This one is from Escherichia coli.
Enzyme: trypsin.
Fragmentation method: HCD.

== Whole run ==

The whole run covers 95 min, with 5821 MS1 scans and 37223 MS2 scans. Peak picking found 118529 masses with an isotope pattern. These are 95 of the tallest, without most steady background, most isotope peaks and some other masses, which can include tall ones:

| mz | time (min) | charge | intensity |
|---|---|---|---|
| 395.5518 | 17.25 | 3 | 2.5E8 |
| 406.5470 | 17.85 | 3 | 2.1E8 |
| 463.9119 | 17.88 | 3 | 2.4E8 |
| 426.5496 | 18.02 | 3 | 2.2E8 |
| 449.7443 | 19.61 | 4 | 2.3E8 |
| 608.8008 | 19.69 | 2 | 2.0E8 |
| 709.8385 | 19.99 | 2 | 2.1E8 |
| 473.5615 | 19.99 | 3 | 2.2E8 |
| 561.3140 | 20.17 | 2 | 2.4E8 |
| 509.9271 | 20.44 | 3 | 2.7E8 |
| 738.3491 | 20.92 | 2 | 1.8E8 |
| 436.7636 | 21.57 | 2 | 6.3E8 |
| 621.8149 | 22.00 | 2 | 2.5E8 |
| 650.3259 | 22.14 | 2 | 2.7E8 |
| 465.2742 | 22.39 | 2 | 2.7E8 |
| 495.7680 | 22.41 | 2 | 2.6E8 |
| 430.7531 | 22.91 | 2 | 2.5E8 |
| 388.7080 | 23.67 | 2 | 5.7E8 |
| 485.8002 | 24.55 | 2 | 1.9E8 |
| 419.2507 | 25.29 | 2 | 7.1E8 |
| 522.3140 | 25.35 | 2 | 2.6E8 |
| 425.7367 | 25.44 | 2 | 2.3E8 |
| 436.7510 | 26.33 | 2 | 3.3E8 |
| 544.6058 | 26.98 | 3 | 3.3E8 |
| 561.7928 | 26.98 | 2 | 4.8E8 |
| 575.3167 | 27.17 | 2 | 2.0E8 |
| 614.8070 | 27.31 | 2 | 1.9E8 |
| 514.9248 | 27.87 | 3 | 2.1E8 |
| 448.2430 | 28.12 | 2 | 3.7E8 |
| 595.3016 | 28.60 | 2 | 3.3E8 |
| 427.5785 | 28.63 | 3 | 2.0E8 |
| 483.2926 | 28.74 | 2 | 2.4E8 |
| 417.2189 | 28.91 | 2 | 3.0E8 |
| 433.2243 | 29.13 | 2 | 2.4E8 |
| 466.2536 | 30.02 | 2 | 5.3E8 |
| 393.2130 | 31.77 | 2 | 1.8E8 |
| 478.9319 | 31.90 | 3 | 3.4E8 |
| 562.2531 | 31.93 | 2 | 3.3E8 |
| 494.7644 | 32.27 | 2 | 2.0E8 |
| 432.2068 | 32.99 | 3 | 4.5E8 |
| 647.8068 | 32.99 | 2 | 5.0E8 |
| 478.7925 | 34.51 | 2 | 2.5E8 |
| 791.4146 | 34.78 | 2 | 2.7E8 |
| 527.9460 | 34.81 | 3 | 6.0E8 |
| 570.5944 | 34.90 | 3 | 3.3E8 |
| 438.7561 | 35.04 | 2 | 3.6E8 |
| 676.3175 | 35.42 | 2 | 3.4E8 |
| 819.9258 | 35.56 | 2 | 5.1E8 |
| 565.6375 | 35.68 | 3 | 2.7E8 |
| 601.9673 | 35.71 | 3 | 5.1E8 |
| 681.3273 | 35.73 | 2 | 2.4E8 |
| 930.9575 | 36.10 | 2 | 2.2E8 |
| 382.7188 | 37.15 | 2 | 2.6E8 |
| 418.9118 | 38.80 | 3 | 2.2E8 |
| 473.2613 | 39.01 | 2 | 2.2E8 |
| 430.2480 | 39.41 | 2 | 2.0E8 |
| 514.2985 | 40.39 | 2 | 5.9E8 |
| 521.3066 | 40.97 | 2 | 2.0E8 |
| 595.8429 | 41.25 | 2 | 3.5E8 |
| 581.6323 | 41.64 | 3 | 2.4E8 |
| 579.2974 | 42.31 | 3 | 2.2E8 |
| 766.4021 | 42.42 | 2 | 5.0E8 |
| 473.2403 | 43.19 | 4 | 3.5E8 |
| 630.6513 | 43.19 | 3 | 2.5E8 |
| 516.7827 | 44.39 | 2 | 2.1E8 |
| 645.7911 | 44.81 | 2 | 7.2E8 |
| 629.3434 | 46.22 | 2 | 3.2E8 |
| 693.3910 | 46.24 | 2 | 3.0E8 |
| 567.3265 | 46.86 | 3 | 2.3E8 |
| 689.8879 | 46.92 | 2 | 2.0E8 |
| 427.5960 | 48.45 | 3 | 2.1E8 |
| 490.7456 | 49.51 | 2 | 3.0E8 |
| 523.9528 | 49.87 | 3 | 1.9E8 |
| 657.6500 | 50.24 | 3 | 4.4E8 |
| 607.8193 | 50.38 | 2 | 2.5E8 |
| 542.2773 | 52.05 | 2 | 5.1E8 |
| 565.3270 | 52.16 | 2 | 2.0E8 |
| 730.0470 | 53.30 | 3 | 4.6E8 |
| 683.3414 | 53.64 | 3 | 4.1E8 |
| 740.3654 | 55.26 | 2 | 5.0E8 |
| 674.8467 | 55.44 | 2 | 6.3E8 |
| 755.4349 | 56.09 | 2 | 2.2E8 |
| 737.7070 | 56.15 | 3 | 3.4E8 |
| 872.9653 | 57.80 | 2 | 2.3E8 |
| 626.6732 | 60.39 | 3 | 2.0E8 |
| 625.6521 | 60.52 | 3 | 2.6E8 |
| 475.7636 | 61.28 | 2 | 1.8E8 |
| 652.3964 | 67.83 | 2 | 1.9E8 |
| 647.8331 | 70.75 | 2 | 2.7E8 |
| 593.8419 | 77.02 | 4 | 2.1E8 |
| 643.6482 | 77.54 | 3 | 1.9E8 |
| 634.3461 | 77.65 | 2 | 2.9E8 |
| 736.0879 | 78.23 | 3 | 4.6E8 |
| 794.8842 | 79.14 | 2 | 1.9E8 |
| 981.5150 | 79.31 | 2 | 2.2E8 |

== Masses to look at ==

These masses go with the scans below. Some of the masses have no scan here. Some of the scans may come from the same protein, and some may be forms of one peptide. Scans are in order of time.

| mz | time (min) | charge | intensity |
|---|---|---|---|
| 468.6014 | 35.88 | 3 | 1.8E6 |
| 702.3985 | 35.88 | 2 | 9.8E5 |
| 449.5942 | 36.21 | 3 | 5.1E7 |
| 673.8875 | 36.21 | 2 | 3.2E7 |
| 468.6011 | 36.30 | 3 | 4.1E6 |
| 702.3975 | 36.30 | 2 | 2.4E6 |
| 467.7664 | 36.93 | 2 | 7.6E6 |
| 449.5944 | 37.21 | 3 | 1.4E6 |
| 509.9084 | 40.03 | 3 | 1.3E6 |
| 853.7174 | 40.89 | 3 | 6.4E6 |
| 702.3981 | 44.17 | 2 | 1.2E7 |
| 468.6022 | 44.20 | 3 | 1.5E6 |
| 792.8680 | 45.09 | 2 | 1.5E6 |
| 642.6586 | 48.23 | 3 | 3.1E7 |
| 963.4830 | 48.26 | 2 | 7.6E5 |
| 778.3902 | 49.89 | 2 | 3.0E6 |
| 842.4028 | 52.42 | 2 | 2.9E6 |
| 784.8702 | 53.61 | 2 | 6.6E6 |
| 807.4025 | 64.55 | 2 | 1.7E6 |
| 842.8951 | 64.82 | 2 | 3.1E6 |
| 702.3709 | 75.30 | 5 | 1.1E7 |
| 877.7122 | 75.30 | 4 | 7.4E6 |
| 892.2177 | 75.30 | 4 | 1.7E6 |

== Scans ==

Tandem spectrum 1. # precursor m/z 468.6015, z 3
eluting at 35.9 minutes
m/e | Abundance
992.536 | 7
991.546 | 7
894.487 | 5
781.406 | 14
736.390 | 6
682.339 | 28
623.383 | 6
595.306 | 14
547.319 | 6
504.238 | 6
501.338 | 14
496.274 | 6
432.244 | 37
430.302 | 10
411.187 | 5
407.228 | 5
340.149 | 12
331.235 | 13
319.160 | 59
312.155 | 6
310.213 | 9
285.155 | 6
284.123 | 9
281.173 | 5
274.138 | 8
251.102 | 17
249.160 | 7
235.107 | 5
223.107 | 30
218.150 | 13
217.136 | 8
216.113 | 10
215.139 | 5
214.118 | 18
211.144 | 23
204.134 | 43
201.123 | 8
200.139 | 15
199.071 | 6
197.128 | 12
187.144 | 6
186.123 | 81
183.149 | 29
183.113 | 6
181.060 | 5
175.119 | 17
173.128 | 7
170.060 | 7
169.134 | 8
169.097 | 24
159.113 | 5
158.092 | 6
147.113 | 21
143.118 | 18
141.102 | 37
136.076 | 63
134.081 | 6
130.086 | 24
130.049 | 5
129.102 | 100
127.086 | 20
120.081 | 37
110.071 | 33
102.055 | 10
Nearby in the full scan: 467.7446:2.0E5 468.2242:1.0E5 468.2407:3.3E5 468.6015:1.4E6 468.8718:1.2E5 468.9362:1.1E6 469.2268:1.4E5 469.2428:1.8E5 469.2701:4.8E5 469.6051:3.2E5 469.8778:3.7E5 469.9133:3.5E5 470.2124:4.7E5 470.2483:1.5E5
Best match: NVAKPLVSYID(cam)K
Confidence: leaning
Other candidates: none
From: Glucose-1-phosphatase (agp, P19926), if the peptide is right
Peaks accounted for:
129.102  y1-H2O+
130.086  y1-NH3+
136.076  imm(Y)
147.113  y1+
186.123  a2+
214.118  b2+
285.155  b3+
310.213  internal PLV
319.160  y2+
432.244  y3+
496.274  y8++
595.306  y4+
623.383  b6+
682.339  y5+
781.406  y6+
894.487  y7+
991.546  y8+

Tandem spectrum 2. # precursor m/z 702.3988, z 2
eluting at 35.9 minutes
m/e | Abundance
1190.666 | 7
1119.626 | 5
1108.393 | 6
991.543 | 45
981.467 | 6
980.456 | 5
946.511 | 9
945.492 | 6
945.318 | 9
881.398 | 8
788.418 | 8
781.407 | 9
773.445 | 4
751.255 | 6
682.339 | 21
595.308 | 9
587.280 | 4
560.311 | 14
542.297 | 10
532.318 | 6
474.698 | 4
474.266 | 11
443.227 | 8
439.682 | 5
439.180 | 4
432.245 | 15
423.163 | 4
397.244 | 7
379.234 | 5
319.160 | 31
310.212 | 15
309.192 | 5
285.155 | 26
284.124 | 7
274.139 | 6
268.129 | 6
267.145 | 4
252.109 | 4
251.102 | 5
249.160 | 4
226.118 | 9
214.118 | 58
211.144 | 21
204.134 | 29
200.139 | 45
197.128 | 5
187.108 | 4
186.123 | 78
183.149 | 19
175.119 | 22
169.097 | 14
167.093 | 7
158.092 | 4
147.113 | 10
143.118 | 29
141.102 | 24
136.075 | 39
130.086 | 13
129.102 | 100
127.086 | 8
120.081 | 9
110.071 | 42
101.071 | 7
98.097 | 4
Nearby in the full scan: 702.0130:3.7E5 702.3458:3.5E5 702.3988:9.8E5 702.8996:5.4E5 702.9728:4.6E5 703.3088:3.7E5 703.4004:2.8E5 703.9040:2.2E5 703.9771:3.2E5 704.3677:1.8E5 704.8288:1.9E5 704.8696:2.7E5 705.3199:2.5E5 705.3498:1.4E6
Best match: NVAKPLVSYID(cam)K
Confidence: tentative
Other candidates: NVAKPLVSYIDK(cam) (doubtful)
Localization is not certain.
From: Glucose-1-phosphatase (agp, P19926), if the peptide is right
Peaks accounted for (first sequence):
129.102  y1-H2O+
130.086  y1-NH3+
136.075  imm(Y)
147.113  y1+
186.123  a2+
214.118  b2+
267.145  b3-H2O+
268.129  b3-NH3+
285.155  b3+
310.212  internal PLV
319.160  y2+
397.244  internal PLVS
432.245  y3+
560.311  internal PLVSY
595.308  y4+
682.339  y5+
781.407  y6+
991.543  y8+
1190.666  y10+

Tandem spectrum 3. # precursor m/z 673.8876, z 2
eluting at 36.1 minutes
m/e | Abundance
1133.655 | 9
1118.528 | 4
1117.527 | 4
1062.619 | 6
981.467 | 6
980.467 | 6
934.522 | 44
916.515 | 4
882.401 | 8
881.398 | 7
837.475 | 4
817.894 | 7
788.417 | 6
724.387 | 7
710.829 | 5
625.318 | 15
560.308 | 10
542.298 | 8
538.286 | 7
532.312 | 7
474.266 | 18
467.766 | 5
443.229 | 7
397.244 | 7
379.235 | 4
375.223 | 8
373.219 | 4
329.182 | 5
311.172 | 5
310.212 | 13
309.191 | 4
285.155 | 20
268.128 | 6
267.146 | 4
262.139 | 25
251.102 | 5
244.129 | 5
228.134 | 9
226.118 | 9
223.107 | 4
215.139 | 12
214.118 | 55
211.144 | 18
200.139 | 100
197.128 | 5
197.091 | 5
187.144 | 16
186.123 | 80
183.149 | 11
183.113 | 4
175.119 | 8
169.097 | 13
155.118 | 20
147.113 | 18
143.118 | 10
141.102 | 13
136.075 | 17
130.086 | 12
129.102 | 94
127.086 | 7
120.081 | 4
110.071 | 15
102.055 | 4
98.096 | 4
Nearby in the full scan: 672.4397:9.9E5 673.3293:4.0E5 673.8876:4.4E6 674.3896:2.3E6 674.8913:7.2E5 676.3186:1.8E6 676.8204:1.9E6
Best match: NVAKPLVSYIDK
Confidence: confident
Other candidates: none
From: Glucose-1-phosphatase (agp, P19926)
Peaks accounted for:
129.102  y1-H2O+
130.086  y1-NH3+
136.075  imm(Y)
147.113  y1+
183.149  internal PL-CO
186.123  a2+
197.091  b2-NH3+
200.139  internal AK
211.144  internal PL
214.118  b2+
223.107  internal SY-CO
244.129  y2-H2O+
251.102  internal SY
262.139  y2+
267.146  b3-H2O+
268.128  b3-NH3+
285.155  b3+
310.212  internal PLV
375.223  y3+
397.244  internal PLVS
467.766  y8++
538.286  y4+
560.308  internal PLVSY
625.318  y5+
724.387  y6+
837.475  y7+
916.515  y8-H2O+
934.522  y8+
1062.619  y9+
1133.655  y10+

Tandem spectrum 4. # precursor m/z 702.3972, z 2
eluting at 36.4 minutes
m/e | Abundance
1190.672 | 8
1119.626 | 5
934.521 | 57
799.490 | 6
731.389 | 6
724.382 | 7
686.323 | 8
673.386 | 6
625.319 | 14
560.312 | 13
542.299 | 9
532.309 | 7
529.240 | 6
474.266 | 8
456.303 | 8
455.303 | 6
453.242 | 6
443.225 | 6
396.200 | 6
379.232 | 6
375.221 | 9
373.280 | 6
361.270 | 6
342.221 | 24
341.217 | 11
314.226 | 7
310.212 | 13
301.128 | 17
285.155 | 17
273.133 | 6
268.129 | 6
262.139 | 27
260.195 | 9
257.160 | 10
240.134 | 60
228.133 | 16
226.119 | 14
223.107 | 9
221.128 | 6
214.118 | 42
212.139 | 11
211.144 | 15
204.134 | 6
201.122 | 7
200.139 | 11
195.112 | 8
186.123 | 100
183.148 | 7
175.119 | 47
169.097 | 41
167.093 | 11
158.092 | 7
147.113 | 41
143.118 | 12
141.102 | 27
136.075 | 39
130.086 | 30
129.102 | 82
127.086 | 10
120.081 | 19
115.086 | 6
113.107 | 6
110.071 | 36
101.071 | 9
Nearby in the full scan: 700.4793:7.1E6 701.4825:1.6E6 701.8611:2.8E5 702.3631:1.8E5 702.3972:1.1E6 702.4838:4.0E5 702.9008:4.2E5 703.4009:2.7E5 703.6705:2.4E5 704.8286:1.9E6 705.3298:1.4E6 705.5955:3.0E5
Compared with scan 3, this peptide measures about 57.02 Da heavier. The peaks in common include scan 3's b2+, b3+, y1+, y2+, y3+, y5+, y6+ and y8+. Moved by the same mass: that scan's y9+ to 1119.626, y10+ to 1190.672.
Best match: NVAK(cam)PLVSYIDK
Confidence: fairly confident
Other candidates: none
From: Glucose-1-phosphatase (agp, P19926)
Peaks accounted for:
129.102  y1-H2O+
130.086  y1-NH3+
136.075  imm(Y)
147.113  y1+
186.123  a2+
214.118  b2+
257.160  a3+
262.139  y2+
268.129  b3-NH3+
285.155  b3+
310.212  internal PLV
375.221  y3+
453.242  b4-NH3+
625.319  y5+
673.386  internal PLVSYI
724.382  y6+
934.521  y8+
1119.626  y9+
1190.672  y10+

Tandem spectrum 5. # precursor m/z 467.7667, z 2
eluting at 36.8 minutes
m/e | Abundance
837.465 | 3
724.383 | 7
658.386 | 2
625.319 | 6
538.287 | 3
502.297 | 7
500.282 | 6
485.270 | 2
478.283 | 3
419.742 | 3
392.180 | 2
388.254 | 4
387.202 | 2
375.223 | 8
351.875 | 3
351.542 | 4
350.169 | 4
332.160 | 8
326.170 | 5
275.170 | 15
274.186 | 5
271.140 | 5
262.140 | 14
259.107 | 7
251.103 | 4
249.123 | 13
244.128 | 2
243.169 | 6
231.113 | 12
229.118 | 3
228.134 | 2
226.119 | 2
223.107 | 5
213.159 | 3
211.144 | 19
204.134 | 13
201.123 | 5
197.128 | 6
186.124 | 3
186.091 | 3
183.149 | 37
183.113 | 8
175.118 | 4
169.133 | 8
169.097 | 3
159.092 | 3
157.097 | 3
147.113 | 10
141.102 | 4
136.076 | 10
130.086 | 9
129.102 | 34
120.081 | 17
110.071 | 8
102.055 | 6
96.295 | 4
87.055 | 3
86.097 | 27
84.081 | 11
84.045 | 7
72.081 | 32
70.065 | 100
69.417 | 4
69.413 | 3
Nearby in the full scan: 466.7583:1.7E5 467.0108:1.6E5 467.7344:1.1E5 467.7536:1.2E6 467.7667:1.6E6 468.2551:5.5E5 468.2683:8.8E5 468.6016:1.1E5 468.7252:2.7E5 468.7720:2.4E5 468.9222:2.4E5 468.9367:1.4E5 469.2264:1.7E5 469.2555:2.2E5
Against scan 3, the neutral mass is about 412.24 Da lighter. Recurring here: that scan's y1+, y2+, y3+, y4+, y5+, y6+ and y7+.
Best match: PLVSYIDK
Confidence: confident
Other candidates: none
From: Glucose-1-phosphatase (agp, P19926)
Peaks accounted for:
70.065  imm(P)
72.081  imm(V)
84.081  imm(K-NH3)
86.097  imm(L/I)
129.102  y1-H2O+
130.086  y1-NH3+
136.076  imm(Y)
147.113  y1+
183.149  a2+
201.123  internal ID-CO
211.144  b2+
213.159  internal LV
223.107  internal SY-CO
229.118  internal ID
244.128  y2-H2O+
251.103  internal SY
262.140  y2+
332.160  internal VSY-H2O
350.169  internal VSY
375.223  y3+
392.180  internal YID
538.287  y4+
625.319  y5+
724.383  y6+
837.465  y7+

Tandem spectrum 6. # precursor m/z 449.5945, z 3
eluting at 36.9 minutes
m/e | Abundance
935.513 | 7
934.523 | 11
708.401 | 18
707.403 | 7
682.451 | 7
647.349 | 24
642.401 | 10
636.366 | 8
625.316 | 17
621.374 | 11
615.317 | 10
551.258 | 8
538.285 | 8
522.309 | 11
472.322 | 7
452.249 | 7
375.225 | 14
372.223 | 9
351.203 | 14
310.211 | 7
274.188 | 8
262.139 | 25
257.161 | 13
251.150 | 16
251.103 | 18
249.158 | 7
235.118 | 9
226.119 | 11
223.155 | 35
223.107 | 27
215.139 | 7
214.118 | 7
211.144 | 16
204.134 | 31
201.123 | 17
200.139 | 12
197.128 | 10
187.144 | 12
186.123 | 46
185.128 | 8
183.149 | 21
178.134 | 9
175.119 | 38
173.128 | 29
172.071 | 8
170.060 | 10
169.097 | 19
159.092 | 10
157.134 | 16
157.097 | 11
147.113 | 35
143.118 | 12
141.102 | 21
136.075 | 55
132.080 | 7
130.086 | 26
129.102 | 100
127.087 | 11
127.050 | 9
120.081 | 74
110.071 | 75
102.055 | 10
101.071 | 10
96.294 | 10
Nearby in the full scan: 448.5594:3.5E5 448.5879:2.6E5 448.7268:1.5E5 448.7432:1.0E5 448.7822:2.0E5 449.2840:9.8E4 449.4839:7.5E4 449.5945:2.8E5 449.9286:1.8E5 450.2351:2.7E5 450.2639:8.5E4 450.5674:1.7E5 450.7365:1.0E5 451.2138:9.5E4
The same neutral mass as scan 3, in a different charge state. The peaks in common include that scan's b2+, y1+, y2+, y3+, y4+, y5+ and y8+.
Best match: NVAKPLVSYIDK
Confidence: confident
Other candidates: none
From: Glucose-1-phosphatase (agp, P19926)
Peaks accounted for:
129.102  y1-H2O+
130.086  y1-NH3+
136.075  imm(Y)
147.113  y1+
186.123  a2+
214.118  b2+
257.161  a3+
262.139  y2+
310.211  internal PLV
375.225  y3+
538.285  y4+
625.316  y5+
934.523  y8+

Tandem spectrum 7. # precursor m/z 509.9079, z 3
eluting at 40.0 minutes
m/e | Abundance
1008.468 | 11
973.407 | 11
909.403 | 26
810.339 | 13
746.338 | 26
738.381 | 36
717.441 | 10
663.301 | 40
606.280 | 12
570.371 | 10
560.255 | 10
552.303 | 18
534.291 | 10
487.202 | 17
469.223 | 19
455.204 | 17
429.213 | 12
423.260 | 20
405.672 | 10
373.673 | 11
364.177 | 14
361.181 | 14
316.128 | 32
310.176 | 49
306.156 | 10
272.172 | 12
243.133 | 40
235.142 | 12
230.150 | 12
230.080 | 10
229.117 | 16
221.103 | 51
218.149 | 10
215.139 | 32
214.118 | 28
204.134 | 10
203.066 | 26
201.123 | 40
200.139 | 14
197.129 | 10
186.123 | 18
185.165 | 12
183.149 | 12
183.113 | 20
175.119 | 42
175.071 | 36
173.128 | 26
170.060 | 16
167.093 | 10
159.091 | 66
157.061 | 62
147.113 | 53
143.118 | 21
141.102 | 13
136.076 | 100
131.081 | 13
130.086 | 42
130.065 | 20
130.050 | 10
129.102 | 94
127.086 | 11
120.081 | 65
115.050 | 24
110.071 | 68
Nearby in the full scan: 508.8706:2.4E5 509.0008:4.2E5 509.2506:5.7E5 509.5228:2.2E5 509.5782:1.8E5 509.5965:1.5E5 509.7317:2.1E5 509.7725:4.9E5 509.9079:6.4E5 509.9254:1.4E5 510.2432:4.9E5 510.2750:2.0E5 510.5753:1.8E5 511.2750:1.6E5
Best match: GGVLEVYM(ox)GHYMR
Confidence: confident
Other candidates: none
From: Glucose-1-phosphatase (agp, P19926)
Peaks accounted for:
110.071  imm(H)
115.050  b2+
136.076  imm(Y)
175.119  y1+
186.123  a3+
214.118  b3+
306.156  y2+
373.673  y6-CH4SO++
405.672  y6++
455.204  y7-CH4SO++
469.223  y3+
487.202  y7++
606.280  y4+
663.301  y5+
746.338  y6-CH4SO+
810.339  y6+
909.403  y7-CH4SO+
973.407  y7+
1008.468  y8-CH4SO+

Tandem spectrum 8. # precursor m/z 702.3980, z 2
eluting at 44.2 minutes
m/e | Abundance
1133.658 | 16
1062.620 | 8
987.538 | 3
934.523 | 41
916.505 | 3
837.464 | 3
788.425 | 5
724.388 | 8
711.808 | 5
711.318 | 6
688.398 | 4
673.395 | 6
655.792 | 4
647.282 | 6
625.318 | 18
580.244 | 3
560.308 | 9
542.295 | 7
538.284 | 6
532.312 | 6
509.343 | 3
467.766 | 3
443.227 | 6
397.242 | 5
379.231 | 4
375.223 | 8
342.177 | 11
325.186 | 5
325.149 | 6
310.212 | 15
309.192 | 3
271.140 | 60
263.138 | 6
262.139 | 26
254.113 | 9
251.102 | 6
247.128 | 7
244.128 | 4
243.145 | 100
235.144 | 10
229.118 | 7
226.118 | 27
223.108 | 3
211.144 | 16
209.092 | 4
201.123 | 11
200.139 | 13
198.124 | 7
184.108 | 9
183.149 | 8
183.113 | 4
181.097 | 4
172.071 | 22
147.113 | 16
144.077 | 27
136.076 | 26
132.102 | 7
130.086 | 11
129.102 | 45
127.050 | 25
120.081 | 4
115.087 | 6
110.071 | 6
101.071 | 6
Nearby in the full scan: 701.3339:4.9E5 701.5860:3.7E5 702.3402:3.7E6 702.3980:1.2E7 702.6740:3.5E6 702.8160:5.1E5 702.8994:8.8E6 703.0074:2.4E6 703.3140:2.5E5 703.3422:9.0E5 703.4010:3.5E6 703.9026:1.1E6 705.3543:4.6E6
Same precursor as scan 4, but 8 min later. A modification may sit on another residue here, which would move the fragments between the two sites. The peaks in common include that scan's y1+, y2+, y3+, y5+, y6+ and y8+.
Best match: (cam)-NVAKPLVSYIDK
Confidence: fairly confident
Other candidates: none
From: Glucose-1-phosphatase (agp, P19926)
Peaks accounted for:
129.102  y1-H2O+
130.086  y1-NH3+
136.076  imm(Y)
144.077  a1+
147.113  y1+
172.071  b1+
183.149  internal PL-CO
200.139  internal AK
201.123  internal ID-CO
211.144  internal PL
223.108  internal SY-CO
229.118  internal ID
243.145  a2+
244.128  y2-H2O+
251.102  internal SY
254.113  b2-NH3+
262.139  y2+
271.140  b2+
310.212  internal PLV
325.149  b3-NH3+
342.177  b3+
375.223  y3+
397.242  internal PLVS
467.766  y8++
538.284  y4+
560.308  internal PLVSY
625.318  y5+
673.395  internal PLVSYI
724.388  y6+
837.464  y7+
916.505  y8-H2O+
934.523  y8+
1062.620  y9+
1133.658  y10+

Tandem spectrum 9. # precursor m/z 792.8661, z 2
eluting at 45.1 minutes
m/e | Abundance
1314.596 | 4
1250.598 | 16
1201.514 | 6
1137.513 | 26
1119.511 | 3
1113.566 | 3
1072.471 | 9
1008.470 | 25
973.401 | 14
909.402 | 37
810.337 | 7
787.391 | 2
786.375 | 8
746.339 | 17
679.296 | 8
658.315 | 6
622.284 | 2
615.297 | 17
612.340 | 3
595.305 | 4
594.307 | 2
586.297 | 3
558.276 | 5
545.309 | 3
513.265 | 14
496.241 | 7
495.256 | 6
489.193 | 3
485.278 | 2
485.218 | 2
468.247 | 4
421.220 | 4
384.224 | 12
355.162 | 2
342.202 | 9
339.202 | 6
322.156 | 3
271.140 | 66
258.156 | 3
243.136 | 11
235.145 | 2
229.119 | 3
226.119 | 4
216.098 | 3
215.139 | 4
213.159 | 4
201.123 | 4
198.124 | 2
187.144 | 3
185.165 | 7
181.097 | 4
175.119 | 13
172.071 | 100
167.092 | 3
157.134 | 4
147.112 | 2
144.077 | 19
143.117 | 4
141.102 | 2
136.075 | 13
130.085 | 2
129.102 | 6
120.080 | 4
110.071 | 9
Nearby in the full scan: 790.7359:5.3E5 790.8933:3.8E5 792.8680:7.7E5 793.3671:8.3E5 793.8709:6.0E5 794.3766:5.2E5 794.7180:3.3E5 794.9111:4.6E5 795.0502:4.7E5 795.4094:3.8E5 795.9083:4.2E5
Relative to scan 7, this peptide measures about 57.02 Da heavier. Recurring here: that scan's y1+, y6+ and y7+. Shifted by that mass: that scan's b2+ to 172.071, b3+ to 271.140.
Best match: (cam)-GGVLEVYMGHYM(ox)R
Confidence: leaning
Other candidates: none
From: Glucose-1-phosphatase (agp, P19926), if the peptide is right
Peaks accounted for:
110.071  imm(H)
136.075  imm(Y)
144.077  a2+
172.071  b2+
175.119  y1+
185.165  internal VL-CO
201.123  internal EV-CO
213.159  internal VL
215.139  internal LE-CO
229.119  internal EV
243.136  internal LE
258.156  y2-CH4SO+
271.140  b3+
322.156  y2+
342.202  internal VLE
384.224  b4+
421.220  y3-CH4SO+
485.218  y3+
489.193  internal YMGH
495.256  b5-H2O+
513.265  b5+
558.276  y4-CH4SO+
612.340  b6+
615.297  y5-CH4SO+
679.296  y5+
746.339  y6-CH4SO+
810.337  y6+
909.402  y7-CH4SO+
973.401  y7+
1008.470  y8-CH4SO+
1072.471  y8+
1137.513  y9-CH4SO+
1201.514  y9+
1250.598  y10-CH4SO+
1314.596  y10+

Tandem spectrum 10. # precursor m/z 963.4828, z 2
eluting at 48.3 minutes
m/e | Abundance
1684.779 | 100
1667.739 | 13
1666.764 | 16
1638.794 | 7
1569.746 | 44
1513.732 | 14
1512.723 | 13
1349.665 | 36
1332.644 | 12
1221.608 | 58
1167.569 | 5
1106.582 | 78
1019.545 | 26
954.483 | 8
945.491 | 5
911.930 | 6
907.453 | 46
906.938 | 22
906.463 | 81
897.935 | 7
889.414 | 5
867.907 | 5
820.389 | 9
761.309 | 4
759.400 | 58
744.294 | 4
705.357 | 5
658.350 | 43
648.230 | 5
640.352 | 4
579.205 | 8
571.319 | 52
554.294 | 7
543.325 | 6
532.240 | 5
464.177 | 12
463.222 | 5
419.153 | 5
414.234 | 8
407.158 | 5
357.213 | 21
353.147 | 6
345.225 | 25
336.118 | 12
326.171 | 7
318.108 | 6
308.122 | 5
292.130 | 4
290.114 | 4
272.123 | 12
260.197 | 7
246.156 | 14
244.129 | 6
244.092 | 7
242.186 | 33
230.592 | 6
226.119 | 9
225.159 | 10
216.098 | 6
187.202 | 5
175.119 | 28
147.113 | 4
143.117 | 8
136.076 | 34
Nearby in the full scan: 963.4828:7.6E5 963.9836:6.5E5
Best match: LKN(deam)GYQDSLFTSPEVAR
Confidence: confident
Other candidates: none
From: Glucose-1-phosphatase (agp, P19926)
Peaks accounted for:
136.076  imm(Y)
175.119  y1+
216.098  internal QD-CO
225.159  b2-NH3+
242.186  b2+
244.092  internal QD
244.129  internal KN(deam)
246.156  y2+
292.130  internal YQ
326.171  internal PEV
336.118  internal N(deam)GY
345.225  y3+
357.213  b3+
407.158  internal YQD
414.234  b4+
463.222  internal DSLF
464.177  internal N(deam)GYQ
554.294  y5-NH3+
571.319  y5+
658.350  y6+
705.357  b6+
759.400  y7+
820.389  b7+
867.907  b16-NH3++
889.414  b8-H2O+
897.935  y16-H2O++
906.463  y8+
906.938  y16++
954.483  precursor-H2O++
1019.545  y9+
1106.582  y10+
1167.569  b10+
1221.608  y11+
1332.644  y12-NH3+
1349.665  y12+
1512.723  y13+
1513.732  y13+ M+1
1569.746  y14+
1666.764  y15-H2O+
1667.739  y15-NH3+
1684.779  y15+

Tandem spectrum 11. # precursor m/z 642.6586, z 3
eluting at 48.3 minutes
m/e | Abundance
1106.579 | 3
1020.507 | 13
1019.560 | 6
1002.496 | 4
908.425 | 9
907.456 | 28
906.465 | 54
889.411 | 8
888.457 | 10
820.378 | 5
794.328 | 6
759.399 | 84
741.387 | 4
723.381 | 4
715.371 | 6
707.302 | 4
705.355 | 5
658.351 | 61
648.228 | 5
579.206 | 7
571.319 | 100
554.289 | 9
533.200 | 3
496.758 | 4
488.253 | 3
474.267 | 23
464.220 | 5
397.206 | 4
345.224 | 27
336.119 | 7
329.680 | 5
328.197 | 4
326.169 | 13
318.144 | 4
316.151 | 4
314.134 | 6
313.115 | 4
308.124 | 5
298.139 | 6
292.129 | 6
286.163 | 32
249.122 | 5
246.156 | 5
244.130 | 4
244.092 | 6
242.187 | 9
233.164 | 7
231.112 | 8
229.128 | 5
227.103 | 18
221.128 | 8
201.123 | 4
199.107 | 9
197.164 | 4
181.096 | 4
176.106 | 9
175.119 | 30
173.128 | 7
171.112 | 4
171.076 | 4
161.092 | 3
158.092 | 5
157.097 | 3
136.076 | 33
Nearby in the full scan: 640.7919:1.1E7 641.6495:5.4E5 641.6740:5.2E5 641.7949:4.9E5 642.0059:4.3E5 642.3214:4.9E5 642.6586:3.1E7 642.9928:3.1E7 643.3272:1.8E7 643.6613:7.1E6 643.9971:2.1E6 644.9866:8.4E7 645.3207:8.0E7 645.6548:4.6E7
Same neutral mass as scan 10, in a different charge state and at about the same time. The peaks in common include that scan's y2+, y3+, y5+, y6+, y7+, y8+, y9+ and y10+.
Best match: LKN(deam)GYQDSLFTSPEVAR
Confidence: fairly confident
Other candidates: none
From: Glucose-1-phosphatase (agp, P19926)
Peaks accounted for:
136.076  imm(Y)
158.092  y1-NH3+
171.112  internal VA
173.128  internal SL-CO
175.119  y1+
199.107  b4-NH3++
201.123  internal SL
221.128  internal FT-CO
227.103  internal PE
229.128  y2-NH3+
231.112  internal FT-H2O
242.187  b2+
244.092  internal QD
244.130  internal KN(deam)
246.156  y2+
249.122  internal FT
286.163  y5++
292.129  internal YQ
298.139  internal DSL-H2O
314.134  internal SPE
316.151  internal DSL
326.169  internal PEV
328.197  y3-NH3+
329.680  y6++
336.119  internal N(deam)GY
345.224  y3+
397.206  b4-NH3+
474.267  y4+
554.289  y5-NH3+
571.319  y5+
658.351  y6+
705.355  b6+
741.387  y7-H2O+
759.399  y7+
820.378  b7+
888.457  y8-H2O+
889.411  b8-H2O+
906.465  y8+
1002.496  b9-H2O+
1019.560  y9+
1020.507  b9+
1106.579  y10+

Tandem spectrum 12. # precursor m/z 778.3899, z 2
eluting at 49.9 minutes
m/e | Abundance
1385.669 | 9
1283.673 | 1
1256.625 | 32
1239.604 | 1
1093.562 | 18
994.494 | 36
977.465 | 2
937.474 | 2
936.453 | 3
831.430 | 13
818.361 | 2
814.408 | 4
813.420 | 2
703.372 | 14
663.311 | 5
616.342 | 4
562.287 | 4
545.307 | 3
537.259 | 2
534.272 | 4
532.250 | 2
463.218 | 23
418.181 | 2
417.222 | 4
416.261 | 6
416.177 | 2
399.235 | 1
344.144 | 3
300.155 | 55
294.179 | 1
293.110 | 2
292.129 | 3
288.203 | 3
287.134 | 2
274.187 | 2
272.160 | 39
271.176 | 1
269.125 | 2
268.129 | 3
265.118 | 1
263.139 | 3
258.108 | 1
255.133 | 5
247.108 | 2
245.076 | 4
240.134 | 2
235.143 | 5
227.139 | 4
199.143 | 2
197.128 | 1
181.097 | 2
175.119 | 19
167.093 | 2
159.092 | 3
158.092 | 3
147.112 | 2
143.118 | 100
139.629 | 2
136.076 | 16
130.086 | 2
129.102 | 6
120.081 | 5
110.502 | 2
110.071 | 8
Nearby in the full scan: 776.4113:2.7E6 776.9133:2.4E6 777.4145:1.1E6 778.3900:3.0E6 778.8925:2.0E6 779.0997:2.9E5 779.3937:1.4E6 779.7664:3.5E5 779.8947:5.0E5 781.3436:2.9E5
Best match: (cam)-IEYVYQSAEQLR
Confidence: fairly confident
Other candidates: none
From: Glucose-1-phosphatase (agp, P19926)
Peaks accounted for:
136.076  imm(Y)
143.118  a1+
158.092  y1-NH3+
175.119  y1+
235.143  internal YV-CO
258.108  internal EQ
263.139  internal YV
265.118  internal EY-CO
269.125  internal QSA-H2O
271.176  y2-NH3+
272.160  a2+
287.134  internal QSA
288.203  y2+
292.129  internal YQ
293.110  internal EY
300.155  b2+
399.235  y3-NH3+
416.177  internal QSAE
416.261  y3+
463.218  b3+
545.307  y4+
562.287  b4+
616.342  y5+
703.372  y6+
813.420  y7-H2O+
814.408  y7-NH3+
831.430  y7+
977.465  y8-NH3+
994.494  y8+
1093.562  y9+
1239.604  y10-NH3+
1256.625  y10+
1385.669  y11+

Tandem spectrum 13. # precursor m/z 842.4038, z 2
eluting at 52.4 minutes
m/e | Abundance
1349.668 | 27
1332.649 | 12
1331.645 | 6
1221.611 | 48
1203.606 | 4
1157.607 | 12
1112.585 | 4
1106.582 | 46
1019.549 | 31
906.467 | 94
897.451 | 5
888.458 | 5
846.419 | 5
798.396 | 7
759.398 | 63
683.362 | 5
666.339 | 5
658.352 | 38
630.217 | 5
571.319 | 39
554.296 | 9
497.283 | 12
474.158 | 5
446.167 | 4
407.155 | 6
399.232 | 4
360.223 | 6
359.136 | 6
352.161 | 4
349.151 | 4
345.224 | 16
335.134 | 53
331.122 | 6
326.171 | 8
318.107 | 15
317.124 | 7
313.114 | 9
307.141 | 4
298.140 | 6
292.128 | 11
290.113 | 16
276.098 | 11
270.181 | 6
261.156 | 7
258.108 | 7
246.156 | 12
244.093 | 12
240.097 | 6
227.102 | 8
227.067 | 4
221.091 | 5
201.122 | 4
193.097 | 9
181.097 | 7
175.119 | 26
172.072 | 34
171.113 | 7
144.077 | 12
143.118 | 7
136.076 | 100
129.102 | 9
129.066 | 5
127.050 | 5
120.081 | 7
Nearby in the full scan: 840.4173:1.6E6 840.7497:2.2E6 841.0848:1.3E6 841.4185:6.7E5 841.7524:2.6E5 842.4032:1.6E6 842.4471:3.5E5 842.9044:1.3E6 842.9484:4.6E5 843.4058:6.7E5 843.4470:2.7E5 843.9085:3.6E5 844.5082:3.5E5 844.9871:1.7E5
Compared with scan 10, this peptide measures about 242.16 Da lighter. Recurring here: that scan's y5+, y6+, y7+, y8+, y9+, y10+, y11+ and y12+. Moved by the same mass: that scan's b4+ to 172.072 (b2+ here).
Best match: NGYQDSLFTSPEVAR
Confidence: confident
Other candidates: none
From: Glucose-1-phosphatase (agp, P19926)
Peaks accounted for:
120.081  imm(F)
136.076  imm(Y)
143.118  internal VA-CO
144.077  a2+
171.113  internal VA
172.072  b2+
175.119  y1+
193.097  internal GY-CO
201.122  internal SL
221.091  internal GY
227.102  internal PE
244.093  internal QD
246.156  y2+
292.128  internal YQ
307.141  a3+
313.114  internal QDS-H2O
317.124  b3-H2O+
318.107  b3-NH3+
326.171  internal PEV
331.122  internal QDS
335.134  b3+
345.224  y3+
349.151  internal GYQ
407.155  internal YQD
446.167  b4-NH3+
554.296  y5-NH3+
571.319  y5+
658.352  y6+
666.339  y12-H2O++
759.398  y7+
888.458  y8-H2O+
906.467  y8+
1019.549  y9+
1106.582  y10+
1203.606  y11-H2O+
1221.611  y11+
1332.649  y12-NH3+
1349.668  y12+

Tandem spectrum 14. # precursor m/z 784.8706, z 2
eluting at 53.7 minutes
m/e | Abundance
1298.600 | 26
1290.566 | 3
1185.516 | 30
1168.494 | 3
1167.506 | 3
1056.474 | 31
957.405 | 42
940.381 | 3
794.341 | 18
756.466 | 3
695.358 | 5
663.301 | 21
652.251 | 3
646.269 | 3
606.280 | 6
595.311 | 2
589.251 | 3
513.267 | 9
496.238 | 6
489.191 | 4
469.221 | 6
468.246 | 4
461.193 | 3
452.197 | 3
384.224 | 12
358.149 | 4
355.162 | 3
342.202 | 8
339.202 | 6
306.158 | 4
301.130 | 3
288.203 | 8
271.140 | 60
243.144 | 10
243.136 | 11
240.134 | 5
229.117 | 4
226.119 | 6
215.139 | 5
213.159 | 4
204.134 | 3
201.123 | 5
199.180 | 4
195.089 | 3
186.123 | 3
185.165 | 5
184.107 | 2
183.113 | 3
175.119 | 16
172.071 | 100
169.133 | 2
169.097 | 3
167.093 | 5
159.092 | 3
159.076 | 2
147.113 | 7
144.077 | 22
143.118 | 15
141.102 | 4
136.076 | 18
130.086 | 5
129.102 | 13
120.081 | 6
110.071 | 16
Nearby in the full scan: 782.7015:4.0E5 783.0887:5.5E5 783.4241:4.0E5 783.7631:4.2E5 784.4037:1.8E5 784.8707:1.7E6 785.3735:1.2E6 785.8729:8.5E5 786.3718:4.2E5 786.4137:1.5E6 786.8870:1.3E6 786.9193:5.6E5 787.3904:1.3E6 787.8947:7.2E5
Against scan 7, this peptide measures about 41.02 Da heavier. The peaks in common include that scan's y1+, y2+, y3+, y4+ and y5+.
Best match: (cam)-GGVLEVYMGHYMR
Confidence: leaning
Other candidates: none
From: Glucose-1-phosphatase (agp, P19926), if the peptide is right
Peaks accounted for:
110.071  imm(H)
136.076  imm(Y)
144.077  a2+
167.093  internal GH-CO
172.071  b2+
175.119  y1+
185.165  internal VL-CO
195.089  internal GH
201.123  internal EV-CO
213.159  internal VL
215.139  internal LE-CO
229.117  internal EV
243.136  internal LE
243.144  a3+
271.140  b3+
301.130  internal HY
306.158  y2+
342.202  internal VLE
358.149  internal GHY
384.224  b4+
452.197  y3-NH3+
469.221  y3+
489.191  internal YMGH
513.267  b5+
589.251  y4-NH3+
606.280  y4+
646.269  y5-NH3+
663.301  y5+
794.341  y6+
940.381  y7-NH3+
957.405  y7+
1056.474  y8+
1167.506  y9-H2O+
1168.494  y9-NH3+
1185.516  y9+
1298.600  y10+

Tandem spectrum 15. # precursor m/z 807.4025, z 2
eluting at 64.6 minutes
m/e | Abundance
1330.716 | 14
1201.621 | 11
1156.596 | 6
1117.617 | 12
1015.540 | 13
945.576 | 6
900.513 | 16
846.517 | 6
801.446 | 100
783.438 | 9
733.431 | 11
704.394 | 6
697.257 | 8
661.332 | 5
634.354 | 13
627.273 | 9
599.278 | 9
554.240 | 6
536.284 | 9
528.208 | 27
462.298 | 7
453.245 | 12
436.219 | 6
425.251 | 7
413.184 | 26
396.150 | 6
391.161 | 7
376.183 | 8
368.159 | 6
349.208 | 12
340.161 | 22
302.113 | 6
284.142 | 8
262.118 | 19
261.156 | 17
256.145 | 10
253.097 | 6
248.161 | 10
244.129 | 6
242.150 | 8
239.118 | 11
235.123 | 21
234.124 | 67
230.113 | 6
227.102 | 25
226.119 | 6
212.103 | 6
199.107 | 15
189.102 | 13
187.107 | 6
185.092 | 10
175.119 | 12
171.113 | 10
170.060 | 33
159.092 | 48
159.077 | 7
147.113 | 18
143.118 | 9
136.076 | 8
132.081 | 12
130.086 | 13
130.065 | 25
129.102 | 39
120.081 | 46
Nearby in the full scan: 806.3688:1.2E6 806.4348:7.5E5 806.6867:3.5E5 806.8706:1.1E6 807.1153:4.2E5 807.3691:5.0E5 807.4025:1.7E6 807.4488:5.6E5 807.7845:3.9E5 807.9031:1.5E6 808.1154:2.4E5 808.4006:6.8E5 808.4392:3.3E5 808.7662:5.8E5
Best match: WPEWDVPGGQLTTK
Confidence: confident
Other candidates: none
From: Glucose-1-phosphatase (agp, P19926)
Peaks accounted for:
129.102  y1-H2O+
130.086  y1-NH3+
147.113  y1+
159.092  imm(W)
212.103  internal PGG
248.161  y2+
256.145  a2+
284.142  b2+
340.161  internal PGGQ
349.208  y3+
413.184  b3+
453.245  internal PGGQL
528.208  internal PEWD
627.273  internal PEWDV
704.394  y7+
783.438  y8-H2O+
801.446  y8+
900.513  y9+
1015.540  y10+
1201.621  y11+

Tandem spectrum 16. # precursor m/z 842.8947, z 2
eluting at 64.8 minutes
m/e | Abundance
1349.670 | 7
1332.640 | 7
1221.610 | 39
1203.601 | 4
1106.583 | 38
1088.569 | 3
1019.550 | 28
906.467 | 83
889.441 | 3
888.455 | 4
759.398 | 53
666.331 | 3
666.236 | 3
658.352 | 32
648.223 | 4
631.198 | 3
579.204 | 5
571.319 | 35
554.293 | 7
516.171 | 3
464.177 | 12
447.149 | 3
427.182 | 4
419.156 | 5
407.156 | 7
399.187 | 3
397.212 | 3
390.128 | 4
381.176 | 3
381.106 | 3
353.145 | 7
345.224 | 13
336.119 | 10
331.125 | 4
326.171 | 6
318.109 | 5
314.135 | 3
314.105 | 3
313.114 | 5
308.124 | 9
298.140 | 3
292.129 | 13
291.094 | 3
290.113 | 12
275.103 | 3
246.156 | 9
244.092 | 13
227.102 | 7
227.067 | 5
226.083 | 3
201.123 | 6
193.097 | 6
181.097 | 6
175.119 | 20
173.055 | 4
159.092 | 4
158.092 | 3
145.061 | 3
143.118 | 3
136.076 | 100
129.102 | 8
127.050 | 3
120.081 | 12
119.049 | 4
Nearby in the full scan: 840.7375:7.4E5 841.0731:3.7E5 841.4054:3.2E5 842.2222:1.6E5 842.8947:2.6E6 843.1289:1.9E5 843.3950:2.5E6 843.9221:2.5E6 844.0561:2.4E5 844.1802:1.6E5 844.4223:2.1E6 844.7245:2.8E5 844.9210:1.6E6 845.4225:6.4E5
Compared with scan 13, the neutral mass is about 0.98 Da heavier. Shared peaks include that scan's y5+, y6+, y7+, y8+, y9+, y10+, y11+ and y12+. Shifted by that mass: that scan's b2+ to 173.055, b3+ to 336.119.
Best match: N(deam)GYQDSLFTSPEVAR
Confidence: confident
Other candidates: none
From: Glucose-1-phosphatase (agp, P19926)
Peaks accounted for:
120.081  imm(F)
136.076  imm(Y)
145.061  a2+
158.092  y1-NH3+
173.055  b2+
175.119  y1+
201.123  internal SL
227.102  internal PE
244.092  internal QD
246.156  y2+
292.129  internal YQ
308.124  a3+
313.114  internal QDS-H2O
314.135  internal SPE
318.109  b3-H2O+
326.171  internal PEV
331.125  internal QDS
336.119  b3+
345.224  y3+
407.156  internal YQD
447.149  b4-NH3+
464.177  b4+
554.293  y5-NH3+
571.319  y5+
579.204  b5+
648.223  b6-H2O+
658.352  y6+
666.236  b6+
666.331  y12-H2O++
759.398  y7+
888.455  y8-H2O+
889.441  y8-NH3+
906.467  y8+
1019.550  y9+
1088.569  y10-H2O+
1106.583  y10+
1203.601  y11-H2O+
1221.610  y11+
1332.640  y12-NH3+
1349.670  y12+

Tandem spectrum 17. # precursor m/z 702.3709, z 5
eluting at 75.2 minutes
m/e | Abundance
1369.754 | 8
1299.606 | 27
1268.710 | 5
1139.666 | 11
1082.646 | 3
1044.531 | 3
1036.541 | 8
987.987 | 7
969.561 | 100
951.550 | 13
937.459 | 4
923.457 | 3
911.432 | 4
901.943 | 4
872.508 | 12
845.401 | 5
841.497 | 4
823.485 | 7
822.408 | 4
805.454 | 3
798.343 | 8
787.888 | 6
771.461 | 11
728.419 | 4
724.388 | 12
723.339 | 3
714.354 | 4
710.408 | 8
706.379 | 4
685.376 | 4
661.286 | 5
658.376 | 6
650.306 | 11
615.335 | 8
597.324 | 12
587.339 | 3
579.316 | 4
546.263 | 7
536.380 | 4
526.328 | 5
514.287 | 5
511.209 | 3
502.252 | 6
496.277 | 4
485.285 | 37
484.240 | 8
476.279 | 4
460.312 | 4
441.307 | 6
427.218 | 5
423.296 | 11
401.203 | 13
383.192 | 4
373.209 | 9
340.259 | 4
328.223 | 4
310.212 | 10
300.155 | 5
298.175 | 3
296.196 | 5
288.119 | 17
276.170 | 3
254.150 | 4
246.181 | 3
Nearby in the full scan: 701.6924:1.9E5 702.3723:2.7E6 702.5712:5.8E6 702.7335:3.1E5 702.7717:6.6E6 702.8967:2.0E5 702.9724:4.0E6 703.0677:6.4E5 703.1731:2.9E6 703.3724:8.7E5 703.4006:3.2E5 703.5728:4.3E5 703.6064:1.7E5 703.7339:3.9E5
Best match: ITVLVGHDSNIASLLTALDFKPYQLHDQNER
Confidence: fairly confident
Other candidates: none
From: Glucose-1-phosphatase (agp, P19926)
Peaks accounted for:
296.196  b3-H2O+
546.263  y4+
650.306  y10++
661.286  y5+
714.354  y11++
787.888  y12++
798.343  y6+
845.401  y13++
901.943  y14++
911.432  y7+
937.459  y15++
987.987  y16++
1036.541  b10+
1044.531  y17++
1299.606  y10+

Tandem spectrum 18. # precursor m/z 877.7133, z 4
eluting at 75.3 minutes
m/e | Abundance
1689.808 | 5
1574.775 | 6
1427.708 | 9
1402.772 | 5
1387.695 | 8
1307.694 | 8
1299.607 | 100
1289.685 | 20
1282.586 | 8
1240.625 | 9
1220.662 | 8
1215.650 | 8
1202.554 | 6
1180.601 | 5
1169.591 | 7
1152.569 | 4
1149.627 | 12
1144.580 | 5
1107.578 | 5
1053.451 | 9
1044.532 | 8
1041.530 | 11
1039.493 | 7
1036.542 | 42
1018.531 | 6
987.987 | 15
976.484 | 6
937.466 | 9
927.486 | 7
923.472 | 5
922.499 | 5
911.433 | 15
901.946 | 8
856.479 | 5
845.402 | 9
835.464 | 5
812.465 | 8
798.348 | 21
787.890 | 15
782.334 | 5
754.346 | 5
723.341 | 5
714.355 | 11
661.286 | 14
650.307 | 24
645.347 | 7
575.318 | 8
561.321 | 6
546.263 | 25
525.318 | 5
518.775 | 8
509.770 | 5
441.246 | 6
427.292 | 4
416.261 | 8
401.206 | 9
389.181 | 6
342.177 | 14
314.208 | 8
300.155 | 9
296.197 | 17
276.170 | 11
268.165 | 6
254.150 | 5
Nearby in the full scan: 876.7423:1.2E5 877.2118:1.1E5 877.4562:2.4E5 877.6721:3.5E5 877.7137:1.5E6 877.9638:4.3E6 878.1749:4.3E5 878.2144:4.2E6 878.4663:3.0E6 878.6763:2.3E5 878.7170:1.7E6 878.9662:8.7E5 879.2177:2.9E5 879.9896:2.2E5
The same neutral mass as scan 17, in a different charge state and at about the same time. Shared peaks include that scan's y10++, y11++, y12++, y13++, y14++, y15++, y16++ and y17++.
Best match: ITVLVGHDSNIASLLTALDFKPYQLHDQNER
Confidence: confident
Other candidates: none
From: Glucose-1-phosphatase (agp, P19926)
Peaks accounted for:
276.170  internal FK
296.197  b3-H2O+
300.155  internal ALD
314.208  b3+
389.181  internal PYQ
401.206  internal TALD
427.292  b4+
509.770  b10-H2O++
518.775  b10++
546.263  y4+
575.318  b11++
645.347  b13-H2O++
650.307  y10++
661.286  y5+
714.355  y11++
787.890  y12++
798.348  y6+
835.464  b8+
845.402  y13++
901.946  y14++
911.433  y7+
922.499  b9+
937.466  y15++
987.987  y16++
1018.531  b10-H2O+
1036.542  b10+
1039.493  y8+
1044.532  y17++
1144.580  y19++
1149.627  b11+
1202.554  y9+
1220.662  b12+
1282.586  y10-NH3+
1289.685  b13-H2O+
1299.607  y10+
1307.694  b13+
1402.772  b14-H2O+
1427.708  y11+
1574.775  y12+
1689.808  y13+

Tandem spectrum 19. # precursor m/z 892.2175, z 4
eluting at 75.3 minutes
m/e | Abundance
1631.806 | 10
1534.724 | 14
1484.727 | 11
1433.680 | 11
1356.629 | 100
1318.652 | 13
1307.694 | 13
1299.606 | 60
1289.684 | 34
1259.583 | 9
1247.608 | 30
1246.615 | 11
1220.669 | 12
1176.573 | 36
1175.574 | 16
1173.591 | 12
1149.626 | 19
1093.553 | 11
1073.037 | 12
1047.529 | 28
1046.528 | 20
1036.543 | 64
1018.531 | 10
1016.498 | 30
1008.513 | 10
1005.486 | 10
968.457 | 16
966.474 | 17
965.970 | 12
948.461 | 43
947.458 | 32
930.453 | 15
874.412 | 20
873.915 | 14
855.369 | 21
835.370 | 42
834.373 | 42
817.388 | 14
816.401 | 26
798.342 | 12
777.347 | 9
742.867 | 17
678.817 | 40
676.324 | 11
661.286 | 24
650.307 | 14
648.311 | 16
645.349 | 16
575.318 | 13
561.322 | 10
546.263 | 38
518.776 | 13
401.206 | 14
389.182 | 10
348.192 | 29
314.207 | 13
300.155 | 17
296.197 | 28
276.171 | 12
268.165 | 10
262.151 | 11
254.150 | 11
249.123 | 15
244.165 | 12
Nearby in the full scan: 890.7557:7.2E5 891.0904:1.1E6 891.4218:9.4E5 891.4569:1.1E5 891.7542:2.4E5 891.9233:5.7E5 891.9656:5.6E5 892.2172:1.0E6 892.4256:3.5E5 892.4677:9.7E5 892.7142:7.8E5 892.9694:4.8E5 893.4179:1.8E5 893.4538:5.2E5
Best match: ITVLVGHDSNIASLLTALDFK(cm)PYQLHDQNER
Confidence: tentative
Other candidates: none
From: Glucose-1-phosphatase (agp, P19926), if the peptide is right
Peaks accounted for:
296.197  b3-H2O+
300.155  internal ALD
314.207  b3+
389.182  internal PYQ
401.206  internal TALD
518.776  b10++
546.263  y4+
575.318  b11++
645.349  b13-H2O++
650.307  y10++
661.286  y5+
798.342  y6+
874.412  y13++
966.474  y15++
1018.531  b10-H2O+
1036.543  b10+
1149.626  b11+
1173.591  y19++
1220.669  b12+
1289.684  b13-H2O+
1299.606  y10+
1307.694  b13+

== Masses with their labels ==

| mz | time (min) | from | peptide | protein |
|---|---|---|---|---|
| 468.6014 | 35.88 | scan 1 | NVAKPLVSYID(cam)K (uncertain) | agp, if the peptide is right |
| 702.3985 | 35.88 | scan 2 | NVAKPLVSYID(cam)K (uncertain) | agp, if the peptide is right |
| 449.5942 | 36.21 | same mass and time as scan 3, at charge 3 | NVAKPLVSYIDK | agp |
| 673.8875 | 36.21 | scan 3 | NVAKPLVSYIDK | agp |
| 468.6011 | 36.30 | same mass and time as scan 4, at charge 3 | NVAK(cam)PLVSYIDK | agp |
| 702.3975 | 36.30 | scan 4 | NVAK(cam)PLVSYIDK | agp |
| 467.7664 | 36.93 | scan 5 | PLVSYIDK | agp |
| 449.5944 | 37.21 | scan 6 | NVAKPLVSYIDK | agp |
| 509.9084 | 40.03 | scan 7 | GGVLEVYM(ox)GHYMR | agp |
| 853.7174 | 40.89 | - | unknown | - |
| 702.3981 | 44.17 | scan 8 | (cam)-NVAKPLVSYIDK | agp |
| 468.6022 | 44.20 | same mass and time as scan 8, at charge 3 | (cam)-NVAKPLVSYIDK | agp |
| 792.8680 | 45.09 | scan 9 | (cam)-GGVLEVYMGHYM(ox)R (uncertain) | agp, if the peptide is right |
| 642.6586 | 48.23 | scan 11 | LKN(deam)GYQDSLFTSPEVAR | agp |
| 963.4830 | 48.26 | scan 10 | LKN(deam)GYQDSLFTSPEVAR | agp |
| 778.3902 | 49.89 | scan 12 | (cam)-IEYVYQSAEQLR | agp |
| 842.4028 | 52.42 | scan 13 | NGYQDSLFTSPEVAR | agp |
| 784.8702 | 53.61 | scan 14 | (cam)-GGVLEVYMGHYMR (uncertain) | agp, if the peptide is right |
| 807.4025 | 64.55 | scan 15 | WPEWDVPGGQLTTK | agp |
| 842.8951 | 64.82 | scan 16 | N(deam)GYQDSLFTSPEVAR | agp |
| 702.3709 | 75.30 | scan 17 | ITVLVGHDSNIASLLTALDFKPYQLHDQNER | agp |
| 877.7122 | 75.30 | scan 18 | ITVLVGHDSNIASLLTALDFKPYQLHDQNER | agp |
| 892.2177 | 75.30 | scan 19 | ITVLVGHDSNIASLLTALDFK(cm)PYQLHDQNER (only a guess) | agp, if the peptide is right |

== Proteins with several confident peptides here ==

- Scans 3, 4, 5, 6, 7, 8, 10, 11, 12, 13, 15, 16, 17 and 18: 8 peptides of Glucose-1-phosphatase (agp, P19926). These scans cover residues 61-87, 265-293, 305-335 and 359-370 of its 413 residues. Scans 1, 2, 9, 14 and 19 may belong here too.